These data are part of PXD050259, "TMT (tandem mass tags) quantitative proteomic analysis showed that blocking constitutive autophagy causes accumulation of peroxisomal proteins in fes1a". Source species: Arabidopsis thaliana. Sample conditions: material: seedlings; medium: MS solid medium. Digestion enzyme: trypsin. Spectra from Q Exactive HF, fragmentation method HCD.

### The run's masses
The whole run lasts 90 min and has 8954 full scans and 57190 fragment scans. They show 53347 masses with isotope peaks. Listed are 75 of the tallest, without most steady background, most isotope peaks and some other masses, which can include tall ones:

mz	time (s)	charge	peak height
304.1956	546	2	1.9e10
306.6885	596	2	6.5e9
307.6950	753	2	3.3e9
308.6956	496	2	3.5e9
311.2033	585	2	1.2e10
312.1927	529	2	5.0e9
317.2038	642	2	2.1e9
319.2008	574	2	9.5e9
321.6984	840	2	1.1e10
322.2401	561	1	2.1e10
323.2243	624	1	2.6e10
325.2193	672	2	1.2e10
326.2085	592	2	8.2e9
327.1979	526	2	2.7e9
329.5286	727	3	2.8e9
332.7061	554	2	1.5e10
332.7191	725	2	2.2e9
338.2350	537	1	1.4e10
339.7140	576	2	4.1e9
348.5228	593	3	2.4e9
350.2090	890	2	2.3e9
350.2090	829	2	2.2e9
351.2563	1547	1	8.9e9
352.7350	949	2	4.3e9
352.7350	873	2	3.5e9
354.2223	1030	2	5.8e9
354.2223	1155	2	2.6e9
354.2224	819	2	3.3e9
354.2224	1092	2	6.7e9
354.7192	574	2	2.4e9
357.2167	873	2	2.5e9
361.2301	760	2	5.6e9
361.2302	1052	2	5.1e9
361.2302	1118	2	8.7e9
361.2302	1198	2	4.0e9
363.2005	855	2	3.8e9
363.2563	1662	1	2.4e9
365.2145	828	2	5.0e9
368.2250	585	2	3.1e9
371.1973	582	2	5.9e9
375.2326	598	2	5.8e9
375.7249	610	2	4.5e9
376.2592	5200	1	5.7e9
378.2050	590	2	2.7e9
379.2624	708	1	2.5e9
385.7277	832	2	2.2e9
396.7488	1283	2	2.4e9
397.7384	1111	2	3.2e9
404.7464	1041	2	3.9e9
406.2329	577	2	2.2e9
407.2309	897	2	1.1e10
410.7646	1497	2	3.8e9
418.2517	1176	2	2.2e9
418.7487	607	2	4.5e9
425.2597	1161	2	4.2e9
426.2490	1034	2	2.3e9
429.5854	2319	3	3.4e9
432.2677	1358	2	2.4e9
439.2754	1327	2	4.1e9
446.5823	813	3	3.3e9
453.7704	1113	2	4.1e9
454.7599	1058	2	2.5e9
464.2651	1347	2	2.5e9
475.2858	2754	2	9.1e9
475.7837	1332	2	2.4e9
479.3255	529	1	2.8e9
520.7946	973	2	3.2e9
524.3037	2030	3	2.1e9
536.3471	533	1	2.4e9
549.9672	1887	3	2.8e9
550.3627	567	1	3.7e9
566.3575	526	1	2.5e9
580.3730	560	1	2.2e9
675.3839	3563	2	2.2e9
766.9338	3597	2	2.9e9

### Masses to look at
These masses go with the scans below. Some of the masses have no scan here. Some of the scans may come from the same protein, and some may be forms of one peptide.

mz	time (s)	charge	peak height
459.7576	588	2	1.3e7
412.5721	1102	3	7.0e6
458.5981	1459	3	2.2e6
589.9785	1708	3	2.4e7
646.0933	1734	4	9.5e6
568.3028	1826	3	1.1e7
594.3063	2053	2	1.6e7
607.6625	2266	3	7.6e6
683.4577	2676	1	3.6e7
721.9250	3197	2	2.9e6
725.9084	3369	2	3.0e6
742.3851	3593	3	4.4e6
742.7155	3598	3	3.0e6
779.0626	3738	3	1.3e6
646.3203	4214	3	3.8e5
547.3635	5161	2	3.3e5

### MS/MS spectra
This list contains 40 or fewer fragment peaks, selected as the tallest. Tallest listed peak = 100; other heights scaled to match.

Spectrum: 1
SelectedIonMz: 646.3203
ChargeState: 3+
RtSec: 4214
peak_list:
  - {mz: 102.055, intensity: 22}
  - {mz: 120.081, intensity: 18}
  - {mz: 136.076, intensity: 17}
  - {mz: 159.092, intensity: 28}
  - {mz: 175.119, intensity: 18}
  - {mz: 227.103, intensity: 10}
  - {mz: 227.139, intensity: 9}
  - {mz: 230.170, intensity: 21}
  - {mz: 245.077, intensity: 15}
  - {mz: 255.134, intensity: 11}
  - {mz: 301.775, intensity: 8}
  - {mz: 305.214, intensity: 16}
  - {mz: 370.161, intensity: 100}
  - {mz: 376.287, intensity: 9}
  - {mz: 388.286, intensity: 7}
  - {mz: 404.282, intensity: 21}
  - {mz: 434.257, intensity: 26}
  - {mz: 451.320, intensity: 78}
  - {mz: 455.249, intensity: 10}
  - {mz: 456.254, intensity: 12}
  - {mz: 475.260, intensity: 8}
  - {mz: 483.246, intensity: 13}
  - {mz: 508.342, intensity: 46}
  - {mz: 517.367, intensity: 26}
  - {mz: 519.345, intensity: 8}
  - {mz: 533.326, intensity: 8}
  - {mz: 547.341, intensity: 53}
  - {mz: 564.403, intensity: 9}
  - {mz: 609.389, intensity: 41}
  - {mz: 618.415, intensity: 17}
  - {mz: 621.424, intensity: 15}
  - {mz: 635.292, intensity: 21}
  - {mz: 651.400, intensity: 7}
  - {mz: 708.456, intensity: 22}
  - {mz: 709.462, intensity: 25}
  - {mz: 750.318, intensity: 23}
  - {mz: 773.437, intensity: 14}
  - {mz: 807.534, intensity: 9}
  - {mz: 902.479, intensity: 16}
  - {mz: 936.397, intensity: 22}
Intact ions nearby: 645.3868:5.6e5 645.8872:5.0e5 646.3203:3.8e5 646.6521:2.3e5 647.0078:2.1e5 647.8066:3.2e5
Fragment matches: imm E 102.055; imm W 159.092; y1 175.119; cleaved tag 305.214; b1 434.257; y5 475.260; a2 519.345; b2 547.341; y6 635.292; y7 750.318; b4 773.437; b5 902.479; y8 936.397
Proposed sequence: [TMTpro]-EIPEEVWDC[Carbamidomethyl]GSGVR
Confidence: 99%
Not ruled out: none found

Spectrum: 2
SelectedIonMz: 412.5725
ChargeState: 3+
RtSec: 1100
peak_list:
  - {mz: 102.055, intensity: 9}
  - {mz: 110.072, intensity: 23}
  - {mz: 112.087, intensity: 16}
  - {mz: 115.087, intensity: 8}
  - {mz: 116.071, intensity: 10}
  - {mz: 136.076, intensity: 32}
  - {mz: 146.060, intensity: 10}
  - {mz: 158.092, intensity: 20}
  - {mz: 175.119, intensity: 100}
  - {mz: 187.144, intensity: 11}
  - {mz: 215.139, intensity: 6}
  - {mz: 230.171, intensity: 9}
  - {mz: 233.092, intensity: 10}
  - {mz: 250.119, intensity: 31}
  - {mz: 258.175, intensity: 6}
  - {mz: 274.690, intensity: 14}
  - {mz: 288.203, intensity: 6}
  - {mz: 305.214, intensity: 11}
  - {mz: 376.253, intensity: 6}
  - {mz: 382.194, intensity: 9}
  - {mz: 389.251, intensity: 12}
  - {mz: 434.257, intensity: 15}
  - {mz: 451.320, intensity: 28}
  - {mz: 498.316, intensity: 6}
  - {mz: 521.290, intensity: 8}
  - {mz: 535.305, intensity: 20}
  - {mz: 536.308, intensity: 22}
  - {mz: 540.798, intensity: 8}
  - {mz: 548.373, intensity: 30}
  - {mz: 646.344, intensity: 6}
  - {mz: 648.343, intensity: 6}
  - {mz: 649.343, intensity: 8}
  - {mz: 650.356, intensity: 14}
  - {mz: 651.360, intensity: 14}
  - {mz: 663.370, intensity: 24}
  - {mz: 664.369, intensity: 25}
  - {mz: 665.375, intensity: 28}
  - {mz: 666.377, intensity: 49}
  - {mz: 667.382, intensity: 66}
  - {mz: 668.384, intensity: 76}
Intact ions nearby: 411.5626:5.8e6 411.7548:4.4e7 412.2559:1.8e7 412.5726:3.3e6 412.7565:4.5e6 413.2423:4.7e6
Fragment matches: imm E 102.055; imm R-NH3 112.087; y1-NH3 158.092; y1 175.119; y4++ 258.175; cleaved tag 305.214; y4-NH3 498.316; b2 521.290
Proposed sequence: [TMTpro]-SEAEAIRR
Confidence: 65%
Not ruled out: something else 35%

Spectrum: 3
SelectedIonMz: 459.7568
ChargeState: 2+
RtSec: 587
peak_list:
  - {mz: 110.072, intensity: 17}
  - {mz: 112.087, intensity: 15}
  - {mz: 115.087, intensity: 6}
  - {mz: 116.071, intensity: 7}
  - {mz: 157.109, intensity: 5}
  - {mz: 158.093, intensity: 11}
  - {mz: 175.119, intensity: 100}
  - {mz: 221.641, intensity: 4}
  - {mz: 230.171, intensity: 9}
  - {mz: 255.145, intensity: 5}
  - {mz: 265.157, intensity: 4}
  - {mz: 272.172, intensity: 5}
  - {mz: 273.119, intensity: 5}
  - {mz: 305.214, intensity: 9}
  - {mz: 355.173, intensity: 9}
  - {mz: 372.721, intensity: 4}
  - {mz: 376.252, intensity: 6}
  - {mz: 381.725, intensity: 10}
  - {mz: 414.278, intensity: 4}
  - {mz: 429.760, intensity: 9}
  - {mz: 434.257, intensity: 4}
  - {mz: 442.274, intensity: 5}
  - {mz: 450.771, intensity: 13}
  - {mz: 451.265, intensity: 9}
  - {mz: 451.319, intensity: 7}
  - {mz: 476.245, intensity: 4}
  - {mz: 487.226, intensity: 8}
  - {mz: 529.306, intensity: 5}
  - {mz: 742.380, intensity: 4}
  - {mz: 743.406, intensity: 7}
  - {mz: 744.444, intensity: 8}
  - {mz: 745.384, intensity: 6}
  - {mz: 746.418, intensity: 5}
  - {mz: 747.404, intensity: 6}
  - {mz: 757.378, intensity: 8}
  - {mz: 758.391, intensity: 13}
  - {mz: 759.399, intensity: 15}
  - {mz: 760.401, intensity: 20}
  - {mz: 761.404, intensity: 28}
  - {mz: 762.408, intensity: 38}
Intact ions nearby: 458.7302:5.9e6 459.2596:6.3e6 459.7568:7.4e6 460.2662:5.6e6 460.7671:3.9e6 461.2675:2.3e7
Fragment matches: imm R-NH3 112.087; y1-H2O 157.109; y1-NH3 158.093; y1 175.119; y2-NH3 255.145; y2 272.172; cleaved tag 305.214
Proposed sequence: [TMTpro]-NGGGGPR
Confidence: 90%
Not ruled out: none found

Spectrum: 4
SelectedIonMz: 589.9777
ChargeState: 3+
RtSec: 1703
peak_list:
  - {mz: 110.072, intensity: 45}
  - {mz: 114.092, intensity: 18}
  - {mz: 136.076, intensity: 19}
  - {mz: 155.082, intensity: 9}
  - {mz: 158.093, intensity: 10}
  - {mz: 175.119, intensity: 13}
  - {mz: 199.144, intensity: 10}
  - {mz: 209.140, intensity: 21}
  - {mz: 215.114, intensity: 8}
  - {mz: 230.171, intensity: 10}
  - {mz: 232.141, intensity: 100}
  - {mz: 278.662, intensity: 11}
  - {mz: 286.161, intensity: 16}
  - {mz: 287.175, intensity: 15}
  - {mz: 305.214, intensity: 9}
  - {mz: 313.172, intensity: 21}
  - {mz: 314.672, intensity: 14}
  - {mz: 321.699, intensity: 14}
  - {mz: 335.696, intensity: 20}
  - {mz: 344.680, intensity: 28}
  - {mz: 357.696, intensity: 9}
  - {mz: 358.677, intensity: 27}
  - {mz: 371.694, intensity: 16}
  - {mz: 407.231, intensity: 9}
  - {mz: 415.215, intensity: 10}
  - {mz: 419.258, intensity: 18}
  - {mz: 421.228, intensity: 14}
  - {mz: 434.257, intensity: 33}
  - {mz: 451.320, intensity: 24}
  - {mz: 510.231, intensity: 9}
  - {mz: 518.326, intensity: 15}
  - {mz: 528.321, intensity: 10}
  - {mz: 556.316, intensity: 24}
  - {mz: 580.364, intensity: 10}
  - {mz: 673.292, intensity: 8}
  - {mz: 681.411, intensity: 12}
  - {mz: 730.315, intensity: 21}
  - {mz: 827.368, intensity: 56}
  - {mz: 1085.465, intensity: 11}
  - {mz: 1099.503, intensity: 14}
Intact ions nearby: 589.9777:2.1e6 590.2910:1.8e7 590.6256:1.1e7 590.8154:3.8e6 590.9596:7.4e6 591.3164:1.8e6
Fragment matches: imm H 110.072; b2++ 278.662; cleaved tag 305.214; b3++ 358.677; b4++ 415.215; b1 419.258; y1 451.320; a2 528.321; b2 556.316; y2 580.364; y3 681.411
Proposed sequence: [TMTpro]-NHC[Carbamidomethyl]LEETEK[TMTpro]
Confidence: 99%
Not ruled out: none found

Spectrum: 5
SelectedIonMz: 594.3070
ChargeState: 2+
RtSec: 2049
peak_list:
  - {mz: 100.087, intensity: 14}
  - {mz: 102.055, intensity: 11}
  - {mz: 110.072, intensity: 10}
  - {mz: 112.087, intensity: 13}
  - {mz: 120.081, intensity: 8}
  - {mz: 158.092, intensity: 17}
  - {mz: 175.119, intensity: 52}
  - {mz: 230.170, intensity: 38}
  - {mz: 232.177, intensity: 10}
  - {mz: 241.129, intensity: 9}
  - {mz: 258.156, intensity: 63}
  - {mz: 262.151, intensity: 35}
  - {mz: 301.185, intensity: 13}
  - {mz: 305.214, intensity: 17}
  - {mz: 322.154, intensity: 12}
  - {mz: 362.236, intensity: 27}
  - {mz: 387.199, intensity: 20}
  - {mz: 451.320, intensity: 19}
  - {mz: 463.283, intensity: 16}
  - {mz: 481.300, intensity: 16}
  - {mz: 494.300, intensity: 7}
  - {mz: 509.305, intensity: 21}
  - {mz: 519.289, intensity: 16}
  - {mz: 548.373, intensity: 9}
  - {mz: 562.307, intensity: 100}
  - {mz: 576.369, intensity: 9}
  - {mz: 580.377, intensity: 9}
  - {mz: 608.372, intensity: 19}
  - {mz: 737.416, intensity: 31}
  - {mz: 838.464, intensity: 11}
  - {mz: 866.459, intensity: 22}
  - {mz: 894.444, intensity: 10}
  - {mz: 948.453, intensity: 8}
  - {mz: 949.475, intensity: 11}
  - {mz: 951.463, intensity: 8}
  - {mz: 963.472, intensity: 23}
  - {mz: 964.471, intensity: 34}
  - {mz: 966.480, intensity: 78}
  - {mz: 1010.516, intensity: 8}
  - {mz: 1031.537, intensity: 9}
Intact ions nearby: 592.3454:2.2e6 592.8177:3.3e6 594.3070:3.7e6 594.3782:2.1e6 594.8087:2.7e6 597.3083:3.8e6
Fragment matches: imm E 102.055; imm R-NH3 112.087; imm F 120.081; y1-NH3 158.092; y1 175.119; y2-CH4SO 258.156; cleaved tag 305.214; y2 322.154; b1 362.236; y3-CH4SO 387.199; b2 509.305; parent-CH4SO++ 562.307; a3 580.377; b3 608.372; b4 737.416; a5 838.464; b5 866.459
Proposed sequence: [TMTpro]-GFVEEM[Oxidation]R
Confidence: 99%
Not ruled out: none found

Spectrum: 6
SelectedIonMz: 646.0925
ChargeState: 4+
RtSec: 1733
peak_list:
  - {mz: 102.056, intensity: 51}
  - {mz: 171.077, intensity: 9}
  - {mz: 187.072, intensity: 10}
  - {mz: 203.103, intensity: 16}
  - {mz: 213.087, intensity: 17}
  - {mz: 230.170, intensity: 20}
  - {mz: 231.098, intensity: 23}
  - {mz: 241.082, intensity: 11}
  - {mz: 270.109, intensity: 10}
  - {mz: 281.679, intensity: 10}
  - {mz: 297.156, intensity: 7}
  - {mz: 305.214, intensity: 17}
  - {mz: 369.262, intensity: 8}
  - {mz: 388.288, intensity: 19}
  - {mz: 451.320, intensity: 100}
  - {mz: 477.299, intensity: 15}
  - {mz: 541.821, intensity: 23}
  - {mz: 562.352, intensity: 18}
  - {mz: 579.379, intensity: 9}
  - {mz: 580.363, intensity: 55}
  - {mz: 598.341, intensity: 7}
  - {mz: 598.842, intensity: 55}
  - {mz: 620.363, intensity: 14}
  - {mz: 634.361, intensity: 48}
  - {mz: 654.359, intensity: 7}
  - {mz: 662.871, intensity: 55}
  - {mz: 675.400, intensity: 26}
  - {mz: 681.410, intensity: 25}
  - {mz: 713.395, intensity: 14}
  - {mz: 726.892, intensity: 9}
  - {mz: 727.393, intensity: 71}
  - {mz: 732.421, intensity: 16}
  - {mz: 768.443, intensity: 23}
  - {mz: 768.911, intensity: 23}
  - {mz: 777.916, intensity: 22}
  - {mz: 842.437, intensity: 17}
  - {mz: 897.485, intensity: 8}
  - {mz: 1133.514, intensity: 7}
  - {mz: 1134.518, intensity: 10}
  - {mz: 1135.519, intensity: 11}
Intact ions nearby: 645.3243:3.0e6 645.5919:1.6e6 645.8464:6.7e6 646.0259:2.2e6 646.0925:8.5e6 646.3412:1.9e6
Fragment matches: imm E 102.056; int(GE) 187.072; int(ET-CO) 203.103; int(ET-H2O) 213.087; int(ET) 231.098; y2-H2O++ 281.679; cleaved tag 305.214; b1++ 369.262; y1 451.320; b3++ 477.299; b4++ 541.821; y2-H2O 562.352; y2 580.363; b5++ 598.842; b6++ 634.361; b7-NH3++ 654.359; b7++ 662.871; y3 681.410; b8++ 727.393; y4 768.443; b9-H2O++ 768.911; b9++ 777.916; b10++ 842.437; y5 897.485
Proposed sequence: [TMTpro]-K[TMTpro]SEENAGETEESTEK[TMTpro] selected as M+1
Confidence: 99%
Not ruled out: none found

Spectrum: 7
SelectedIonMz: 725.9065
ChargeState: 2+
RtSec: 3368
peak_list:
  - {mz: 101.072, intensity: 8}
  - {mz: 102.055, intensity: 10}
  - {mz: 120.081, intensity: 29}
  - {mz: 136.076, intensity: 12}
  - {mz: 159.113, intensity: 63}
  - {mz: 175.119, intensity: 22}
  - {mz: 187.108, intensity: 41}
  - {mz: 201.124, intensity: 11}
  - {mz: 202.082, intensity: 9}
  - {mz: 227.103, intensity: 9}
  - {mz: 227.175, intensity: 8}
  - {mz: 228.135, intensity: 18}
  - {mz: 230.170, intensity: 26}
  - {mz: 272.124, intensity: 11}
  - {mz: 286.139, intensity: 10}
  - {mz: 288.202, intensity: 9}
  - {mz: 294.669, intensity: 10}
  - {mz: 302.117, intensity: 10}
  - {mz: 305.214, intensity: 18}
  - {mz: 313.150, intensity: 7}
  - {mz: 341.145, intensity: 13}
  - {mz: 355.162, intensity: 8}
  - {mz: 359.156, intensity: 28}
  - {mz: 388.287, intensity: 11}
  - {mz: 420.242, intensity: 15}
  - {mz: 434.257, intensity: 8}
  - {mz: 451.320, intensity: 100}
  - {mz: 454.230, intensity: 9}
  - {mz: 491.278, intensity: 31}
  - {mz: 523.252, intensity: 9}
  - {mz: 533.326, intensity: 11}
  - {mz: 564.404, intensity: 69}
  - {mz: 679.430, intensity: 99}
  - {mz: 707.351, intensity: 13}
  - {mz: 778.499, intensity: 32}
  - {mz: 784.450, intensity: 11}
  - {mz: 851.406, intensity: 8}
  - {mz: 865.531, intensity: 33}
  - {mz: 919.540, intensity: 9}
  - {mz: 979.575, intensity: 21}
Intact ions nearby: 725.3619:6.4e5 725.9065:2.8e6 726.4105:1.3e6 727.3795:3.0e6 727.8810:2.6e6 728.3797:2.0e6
Fragment matches: a2 159.113; b2 187.108; int(NS) 202.082; int(LN) 228.135; int(VGD) 272.124; int(GDL) 286.139; cleaved tag 305.214; b4-H2O 341.145; b4 359.156; y1 451.320; b5-H2O 454.230; y2 564.404; y3 679.430; y4 778.499; y5 865.531; y6 979.575
Proposed sequence: SVGDLNSVDLK[TMTpro]
Confidence: 99%
Not ruled out: none found

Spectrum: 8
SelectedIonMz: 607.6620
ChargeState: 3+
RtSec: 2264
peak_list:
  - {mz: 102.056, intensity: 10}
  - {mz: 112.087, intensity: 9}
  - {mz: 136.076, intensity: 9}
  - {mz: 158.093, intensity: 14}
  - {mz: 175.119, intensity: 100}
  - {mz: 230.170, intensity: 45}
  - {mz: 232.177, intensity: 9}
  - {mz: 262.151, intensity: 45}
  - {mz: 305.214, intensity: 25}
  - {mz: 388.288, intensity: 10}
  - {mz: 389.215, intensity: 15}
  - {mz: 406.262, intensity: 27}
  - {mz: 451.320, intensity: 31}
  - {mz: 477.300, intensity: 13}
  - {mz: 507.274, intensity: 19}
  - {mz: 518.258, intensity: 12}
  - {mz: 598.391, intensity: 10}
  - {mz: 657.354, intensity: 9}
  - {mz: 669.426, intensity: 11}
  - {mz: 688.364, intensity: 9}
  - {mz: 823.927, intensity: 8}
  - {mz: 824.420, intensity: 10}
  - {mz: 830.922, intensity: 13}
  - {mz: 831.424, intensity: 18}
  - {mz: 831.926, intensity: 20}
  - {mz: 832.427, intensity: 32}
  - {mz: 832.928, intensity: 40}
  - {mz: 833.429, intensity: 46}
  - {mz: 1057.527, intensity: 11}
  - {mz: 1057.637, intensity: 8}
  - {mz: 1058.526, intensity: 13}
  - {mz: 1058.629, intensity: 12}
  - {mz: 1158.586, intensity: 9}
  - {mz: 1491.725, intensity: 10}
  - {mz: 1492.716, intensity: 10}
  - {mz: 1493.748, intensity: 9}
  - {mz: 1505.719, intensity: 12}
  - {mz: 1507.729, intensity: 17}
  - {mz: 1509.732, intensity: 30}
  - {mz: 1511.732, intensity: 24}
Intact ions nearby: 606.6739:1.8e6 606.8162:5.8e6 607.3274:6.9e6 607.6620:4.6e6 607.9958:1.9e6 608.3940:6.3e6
Fragment matches: imm E 102.056; imm R-NH3 112.087; y1-NH3 158.093; y1 175.119; cleaved tag 305.214; y3 389.215; b2 507.274; y4 518.258; y8++ 657.354
Proposed sequence: [TMTpro]-SDFK[TMTpro]SEEVDR selected as M+1
Confidence: 80%
Not ruled out: something else 20%

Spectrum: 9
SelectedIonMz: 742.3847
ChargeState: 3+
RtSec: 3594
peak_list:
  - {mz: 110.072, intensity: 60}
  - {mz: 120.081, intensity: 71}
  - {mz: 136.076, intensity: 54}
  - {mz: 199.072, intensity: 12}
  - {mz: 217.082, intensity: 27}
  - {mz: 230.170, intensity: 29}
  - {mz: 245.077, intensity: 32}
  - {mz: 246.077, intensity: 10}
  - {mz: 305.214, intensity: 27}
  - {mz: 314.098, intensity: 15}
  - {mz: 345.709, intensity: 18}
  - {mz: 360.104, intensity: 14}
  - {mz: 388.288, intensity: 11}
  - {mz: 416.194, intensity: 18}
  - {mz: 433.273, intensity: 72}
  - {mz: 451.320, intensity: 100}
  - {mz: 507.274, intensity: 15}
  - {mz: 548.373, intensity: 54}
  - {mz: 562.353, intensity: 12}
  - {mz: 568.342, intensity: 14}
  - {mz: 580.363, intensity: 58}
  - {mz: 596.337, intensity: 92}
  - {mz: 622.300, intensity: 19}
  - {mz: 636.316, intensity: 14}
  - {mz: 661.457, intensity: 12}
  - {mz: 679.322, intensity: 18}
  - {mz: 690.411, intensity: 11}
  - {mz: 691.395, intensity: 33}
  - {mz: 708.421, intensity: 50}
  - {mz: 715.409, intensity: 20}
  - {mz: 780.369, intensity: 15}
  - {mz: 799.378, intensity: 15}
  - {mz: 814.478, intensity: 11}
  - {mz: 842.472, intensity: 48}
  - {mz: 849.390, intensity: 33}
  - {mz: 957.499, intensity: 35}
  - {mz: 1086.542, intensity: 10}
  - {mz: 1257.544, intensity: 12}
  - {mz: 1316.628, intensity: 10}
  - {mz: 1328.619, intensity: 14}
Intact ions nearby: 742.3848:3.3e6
Fragment matches: imm F 120.081; imm Y 136.076; int(DT-H2O) 199.072; int(DT) 217.082; int(DE) 245.077; cleaved tag 305.214; y3-H2O++ 345.709; int(DED) 360.104; b1 433.273; y1 451.320; y2-H2O 562.353; a2 568.342; y2 580.363; b2 596.337; y3-H2O 690.411; y3-NH3 691.395; y3 708.421; a3 715.409; a4 814.478; b4 842.472; b5 957.499; b6 1086.542
Proposed sequence: [TMTpro]-QYFVDEDDTVQEK[TMTpro] selected as M+1
Confidence: 99%
Not ruled out: none found

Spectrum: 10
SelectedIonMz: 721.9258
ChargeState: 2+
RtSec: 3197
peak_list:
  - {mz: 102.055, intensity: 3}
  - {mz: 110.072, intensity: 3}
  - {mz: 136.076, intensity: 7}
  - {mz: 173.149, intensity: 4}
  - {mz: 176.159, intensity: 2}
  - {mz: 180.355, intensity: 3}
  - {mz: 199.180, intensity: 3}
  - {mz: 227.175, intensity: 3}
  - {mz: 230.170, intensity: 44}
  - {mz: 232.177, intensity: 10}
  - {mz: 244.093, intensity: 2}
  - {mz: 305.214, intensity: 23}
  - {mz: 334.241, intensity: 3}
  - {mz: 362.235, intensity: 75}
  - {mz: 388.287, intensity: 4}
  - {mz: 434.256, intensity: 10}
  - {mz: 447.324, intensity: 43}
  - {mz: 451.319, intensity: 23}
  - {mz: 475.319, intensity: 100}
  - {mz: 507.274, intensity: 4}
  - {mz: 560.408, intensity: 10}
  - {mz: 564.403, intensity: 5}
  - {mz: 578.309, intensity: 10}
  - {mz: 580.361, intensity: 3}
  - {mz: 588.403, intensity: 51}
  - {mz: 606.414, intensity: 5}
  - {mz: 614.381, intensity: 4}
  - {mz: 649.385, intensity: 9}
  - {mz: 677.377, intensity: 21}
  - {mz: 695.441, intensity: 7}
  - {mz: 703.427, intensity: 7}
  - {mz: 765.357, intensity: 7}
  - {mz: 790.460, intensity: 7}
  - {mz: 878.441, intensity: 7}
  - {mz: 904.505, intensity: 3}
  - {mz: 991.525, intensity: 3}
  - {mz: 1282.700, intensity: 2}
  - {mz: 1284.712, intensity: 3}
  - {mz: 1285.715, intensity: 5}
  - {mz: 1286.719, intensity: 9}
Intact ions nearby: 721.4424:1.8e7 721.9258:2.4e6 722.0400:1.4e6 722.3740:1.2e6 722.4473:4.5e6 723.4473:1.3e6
Fragment matches: imm E 102.055; cleaved tag 305.214; y1 451.319; b2 507.274; y2 564.403; b4 765.357; b5 878.441; b6 991.525
Proposed sequence: [TMTpro]-SDEELLK[TMTpro] selected as M+1
Confidence: 40%
Not ruled out: something else 60%

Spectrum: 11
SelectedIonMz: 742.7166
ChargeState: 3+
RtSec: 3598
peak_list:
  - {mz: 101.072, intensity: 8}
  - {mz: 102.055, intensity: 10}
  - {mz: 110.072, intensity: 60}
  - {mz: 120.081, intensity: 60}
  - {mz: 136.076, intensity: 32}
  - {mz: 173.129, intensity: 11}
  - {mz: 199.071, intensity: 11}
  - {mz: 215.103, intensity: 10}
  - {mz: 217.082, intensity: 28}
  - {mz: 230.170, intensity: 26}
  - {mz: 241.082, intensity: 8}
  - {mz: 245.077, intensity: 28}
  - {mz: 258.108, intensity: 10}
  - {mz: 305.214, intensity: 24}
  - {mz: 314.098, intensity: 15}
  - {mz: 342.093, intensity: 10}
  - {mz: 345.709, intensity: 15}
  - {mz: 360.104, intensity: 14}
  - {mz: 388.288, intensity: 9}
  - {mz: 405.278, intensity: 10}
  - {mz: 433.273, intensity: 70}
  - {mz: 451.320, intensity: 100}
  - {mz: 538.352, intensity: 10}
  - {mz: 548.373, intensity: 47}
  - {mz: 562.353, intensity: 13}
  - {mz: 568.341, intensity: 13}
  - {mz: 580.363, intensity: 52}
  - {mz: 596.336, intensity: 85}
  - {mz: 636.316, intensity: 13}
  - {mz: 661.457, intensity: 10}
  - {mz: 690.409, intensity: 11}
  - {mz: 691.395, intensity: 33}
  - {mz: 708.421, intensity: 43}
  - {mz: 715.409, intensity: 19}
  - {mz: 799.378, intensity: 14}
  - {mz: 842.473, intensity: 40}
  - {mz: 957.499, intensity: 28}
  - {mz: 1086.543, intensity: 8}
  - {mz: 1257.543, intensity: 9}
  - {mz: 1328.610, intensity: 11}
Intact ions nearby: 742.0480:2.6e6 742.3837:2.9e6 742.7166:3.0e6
Fragment matches: imm Q 101.072; imm E 102.055; imm F 120.081; imm Y 136.076; int(DT-H2O) 199.071; int(VD) 215.103; int(DT) 217.082; int(DE) 245.077; int(QE) 258.108; cleaved tag 305.214; int(DED-H2O) 342.093; y3-H2O++ 345.709; int(DED) 360.104; a1 405.278; b1 433.273; y1 451.320; y2-H2O 562.353; a2 568.341; y2 580.363; b2 596.336; y3-H2O 690.409; y3-NH3 691.395; y3 708.421; a3 715.409; b4 842.473; b5 957.499; b6 1086.543
Proposed sequence: [TMTpro]-QYFVDEDDTVQEK[TMTpro] selected as M+2
Confidence: 99%
Not ruled out: none found

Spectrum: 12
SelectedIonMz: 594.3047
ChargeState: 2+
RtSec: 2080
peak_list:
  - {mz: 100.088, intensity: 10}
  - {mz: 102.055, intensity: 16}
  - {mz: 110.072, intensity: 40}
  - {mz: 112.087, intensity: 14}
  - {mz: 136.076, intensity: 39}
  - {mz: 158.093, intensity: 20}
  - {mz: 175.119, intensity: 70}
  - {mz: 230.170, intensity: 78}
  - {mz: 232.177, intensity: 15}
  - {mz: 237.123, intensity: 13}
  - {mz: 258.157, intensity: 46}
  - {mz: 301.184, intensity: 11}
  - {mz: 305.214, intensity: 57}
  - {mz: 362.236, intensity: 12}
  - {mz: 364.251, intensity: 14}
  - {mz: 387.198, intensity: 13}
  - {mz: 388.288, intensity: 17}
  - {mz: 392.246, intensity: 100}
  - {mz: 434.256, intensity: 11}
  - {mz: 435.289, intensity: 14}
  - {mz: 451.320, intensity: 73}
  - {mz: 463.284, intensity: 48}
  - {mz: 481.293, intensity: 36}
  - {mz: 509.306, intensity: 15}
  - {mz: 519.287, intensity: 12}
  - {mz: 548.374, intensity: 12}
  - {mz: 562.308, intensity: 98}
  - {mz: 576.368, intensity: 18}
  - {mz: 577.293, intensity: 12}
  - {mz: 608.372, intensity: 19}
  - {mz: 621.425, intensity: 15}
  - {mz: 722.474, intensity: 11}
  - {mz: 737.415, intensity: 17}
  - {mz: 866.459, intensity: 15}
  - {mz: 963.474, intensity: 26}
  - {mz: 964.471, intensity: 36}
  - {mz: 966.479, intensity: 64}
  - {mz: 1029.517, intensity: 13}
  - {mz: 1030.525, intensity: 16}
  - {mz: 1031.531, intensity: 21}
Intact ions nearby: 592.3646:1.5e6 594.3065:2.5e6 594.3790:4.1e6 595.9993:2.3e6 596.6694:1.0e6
The same precursor as scan 5. The peaks in common include that scan's b1, b2, b3, b4, b5 and y1.
Fragment matches: imm E 102.055; imm R-NH3 112.087; y1-NH3 158.093; y1 175.119; y2-CH4SO 258.157; cleaved tag 305.214; b1 362.236; y3-CH4SO 387.198; b2 509.306; parent-CH4SO++ 562.308; b3 608.372; b4 737.415; b5 866.459
Proposed sequence: [TMTpro]-GFVEEM[Oxidation]R
Confidence: 90%
Not ruled out: none found

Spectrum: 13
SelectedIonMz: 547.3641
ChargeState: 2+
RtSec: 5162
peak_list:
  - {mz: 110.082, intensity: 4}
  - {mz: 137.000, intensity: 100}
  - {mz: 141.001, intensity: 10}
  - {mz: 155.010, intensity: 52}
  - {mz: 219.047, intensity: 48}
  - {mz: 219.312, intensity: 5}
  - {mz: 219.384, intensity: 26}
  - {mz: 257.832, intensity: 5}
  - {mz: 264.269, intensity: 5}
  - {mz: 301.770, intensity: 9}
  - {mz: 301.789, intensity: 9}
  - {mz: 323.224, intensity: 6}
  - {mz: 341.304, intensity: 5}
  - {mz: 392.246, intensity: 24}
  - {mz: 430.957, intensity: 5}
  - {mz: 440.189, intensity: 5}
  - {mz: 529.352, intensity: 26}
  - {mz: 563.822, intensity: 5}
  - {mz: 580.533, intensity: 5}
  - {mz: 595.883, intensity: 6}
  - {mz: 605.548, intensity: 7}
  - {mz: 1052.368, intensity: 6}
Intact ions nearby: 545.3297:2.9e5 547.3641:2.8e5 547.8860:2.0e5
Fragment matches: no assignments
Proposed sequence: not identified

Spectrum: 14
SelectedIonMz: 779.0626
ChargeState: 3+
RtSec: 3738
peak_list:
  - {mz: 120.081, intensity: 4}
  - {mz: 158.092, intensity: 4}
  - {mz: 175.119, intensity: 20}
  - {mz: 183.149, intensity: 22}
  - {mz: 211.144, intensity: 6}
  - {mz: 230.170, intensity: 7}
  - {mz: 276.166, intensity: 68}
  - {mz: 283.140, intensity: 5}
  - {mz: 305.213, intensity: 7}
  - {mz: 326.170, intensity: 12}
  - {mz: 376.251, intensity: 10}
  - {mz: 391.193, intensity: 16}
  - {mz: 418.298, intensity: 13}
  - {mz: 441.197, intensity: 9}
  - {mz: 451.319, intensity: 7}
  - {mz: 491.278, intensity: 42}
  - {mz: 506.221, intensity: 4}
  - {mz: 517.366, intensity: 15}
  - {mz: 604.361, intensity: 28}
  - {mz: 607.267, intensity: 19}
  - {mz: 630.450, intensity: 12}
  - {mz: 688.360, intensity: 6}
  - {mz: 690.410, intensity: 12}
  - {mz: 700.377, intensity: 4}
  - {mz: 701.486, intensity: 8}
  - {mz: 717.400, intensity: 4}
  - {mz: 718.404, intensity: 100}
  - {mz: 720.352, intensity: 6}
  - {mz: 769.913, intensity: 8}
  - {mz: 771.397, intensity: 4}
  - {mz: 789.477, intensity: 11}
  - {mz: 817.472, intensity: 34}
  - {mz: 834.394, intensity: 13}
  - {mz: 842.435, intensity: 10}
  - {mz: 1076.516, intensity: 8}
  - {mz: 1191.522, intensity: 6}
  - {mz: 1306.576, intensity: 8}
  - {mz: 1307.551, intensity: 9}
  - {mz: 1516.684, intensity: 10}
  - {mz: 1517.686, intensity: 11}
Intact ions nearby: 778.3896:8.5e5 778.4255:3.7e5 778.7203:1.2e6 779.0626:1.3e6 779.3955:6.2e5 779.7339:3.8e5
Fragment matches: y1-NH3 158.092; y1 175.119; int(PL-CO) 183.149; int(PL) 211.144; y2 276.166; cleaved tag 305.213; int(PLD) 326.170; b1 376.251; y3 391.193; int(PLDD) 441.197; b2 491.278; y4 506.221; b3 604.361; y5 607.267; a4 690.410; b4 718.404; y6 720.352; a5 789.477; b5 817.472; y7 834.394; y10 1191.522; y13 1516.684; y13 isotope 1517.686
Proposed sequence: [TMTpro]-ADLNVPLDDNQNITDDTR selected as M+2
Confidence: 99%
Not ruled out: none found

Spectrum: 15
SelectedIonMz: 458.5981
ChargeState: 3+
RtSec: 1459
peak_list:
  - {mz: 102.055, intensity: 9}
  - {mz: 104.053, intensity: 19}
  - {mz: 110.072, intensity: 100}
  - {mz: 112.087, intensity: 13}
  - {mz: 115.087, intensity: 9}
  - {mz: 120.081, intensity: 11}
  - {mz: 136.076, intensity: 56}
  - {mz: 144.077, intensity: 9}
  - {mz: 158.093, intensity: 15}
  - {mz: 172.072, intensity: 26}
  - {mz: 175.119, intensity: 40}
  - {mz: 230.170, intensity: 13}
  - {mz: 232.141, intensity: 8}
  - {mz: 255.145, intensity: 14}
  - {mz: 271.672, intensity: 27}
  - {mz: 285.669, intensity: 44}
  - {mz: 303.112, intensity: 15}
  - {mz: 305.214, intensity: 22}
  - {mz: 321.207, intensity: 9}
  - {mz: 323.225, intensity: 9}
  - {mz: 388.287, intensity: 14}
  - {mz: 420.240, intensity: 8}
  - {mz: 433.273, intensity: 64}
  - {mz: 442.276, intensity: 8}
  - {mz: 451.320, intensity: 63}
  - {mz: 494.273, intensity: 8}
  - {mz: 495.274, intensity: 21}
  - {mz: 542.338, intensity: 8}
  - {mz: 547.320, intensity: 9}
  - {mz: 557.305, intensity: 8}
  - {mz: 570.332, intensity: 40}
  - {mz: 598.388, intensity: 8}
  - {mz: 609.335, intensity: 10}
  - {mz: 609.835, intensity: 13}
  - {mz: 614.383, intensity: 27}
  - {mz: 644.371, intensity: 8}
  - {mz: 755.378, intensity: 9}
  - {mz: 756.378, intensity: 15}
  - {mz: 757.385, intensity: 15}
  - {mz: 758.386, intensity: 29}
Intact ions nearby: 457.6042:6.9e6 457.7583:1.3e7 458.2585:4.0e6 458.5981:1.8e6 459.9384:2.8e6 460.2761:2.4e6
Fragment matches: imm E 102.055; imm R-NH3 112.087; y1-NH3 158.093; y1 175.119; y2-NH3 255.145; cleaved tag 305.214; y4 442.276; b7++ 495.274; b3-NH3 644.371
Proposed sequence: [TMTpro]-ERAEAAGIPR
Confidence: 90%
Not ruled out: none found

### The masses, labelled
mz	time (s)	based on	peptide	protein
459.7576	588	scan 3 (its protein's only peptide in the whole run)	[TMTpro]-NGGGGPR	Uncharacterized protein (A0A654F5D6) (rests on one peptide)
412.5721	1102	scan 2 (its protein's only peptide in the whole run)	[TMTpro]-SEAEAIRR (uncertain)	ACA1, if the peptide is right (rests on one peptide)
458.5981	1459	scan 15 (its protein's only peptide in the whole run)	[TMTpro]-ERAEAAGIPR	Ribosomal RNA small subunit methyltransferase G (A0A178W200) (rests on one peptide)
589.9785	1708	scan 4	[TMTpro]-NHC[Carbamidomethyl]LEETEK[TMTpro]	HO1 (or a close relative)
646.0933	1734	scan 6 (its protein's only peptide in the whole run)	[TMTpro]-K[TMTpro]SEENAGETEESTEK[TMTpro] selected as M+1	At1g29470 (rests on one peptide)
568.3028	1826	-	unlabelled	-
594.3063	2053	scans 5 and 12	[TMTpro]-GFVEEM[Oxidation]R	HO1 (or a close relative)
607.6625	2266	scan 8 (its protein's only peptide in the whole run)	[TMTpro]-SDFK[TMTpro]SEEVDR selected as M+1 (uncertain)	At1g29470, if the peptide is right (rests on one peptide)
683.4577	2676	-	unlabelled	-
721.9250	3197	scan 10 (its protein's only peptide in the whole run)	[TMTpro]-SDEELLK[TMTpro] selected as M+1 (only a guess)	ACA1 (or a close relative), if the peptide is right (rests on one peptide)
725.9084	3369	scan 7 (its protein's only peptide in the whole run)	SVGDLNSVDLK[TMTpro]	At1g56190 (rests on one peptide)
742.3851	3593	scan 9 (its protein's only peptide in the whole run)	[TMTpro]-QYFVDEDDTVQEK[TMTpro] selected as M+1	PFK6 (rests on one peptide)
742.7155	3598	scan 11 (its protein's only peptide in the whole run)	[TMTpro]-QYFVDEDDTVQEK[TMTpro] selected as M+2	PFK6 (rests on one peptide)
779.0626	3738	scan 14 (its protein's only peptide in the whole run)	[TMTpro]-ADLNVPLDDNQNITDDTR selected as M+2	At1g56190 (rests on one peptide)
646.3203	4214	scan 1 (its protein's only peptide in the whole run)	[TMTpro]-EIPEEVWDC[Carbamidomethyl]GSGVR	At2g30105 (rests on one peptide)
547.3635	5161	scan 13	unlabelled	-

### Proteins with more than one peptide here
- Scans 4, 5 and 12: 2 peptides of Heme oxygenase 1, chloroplastic (HO1, O48782). These scans cover residues 73-79 and 260-268 of its 282 residues. Each could also come from a close relative.
- Scans 7 and 14: 2 peptides of Phosphoglycerate kinase 2, chloroplastic (At1g56190, P50318). These scans cover residues 78-88 and 96-113 of its 478 residues.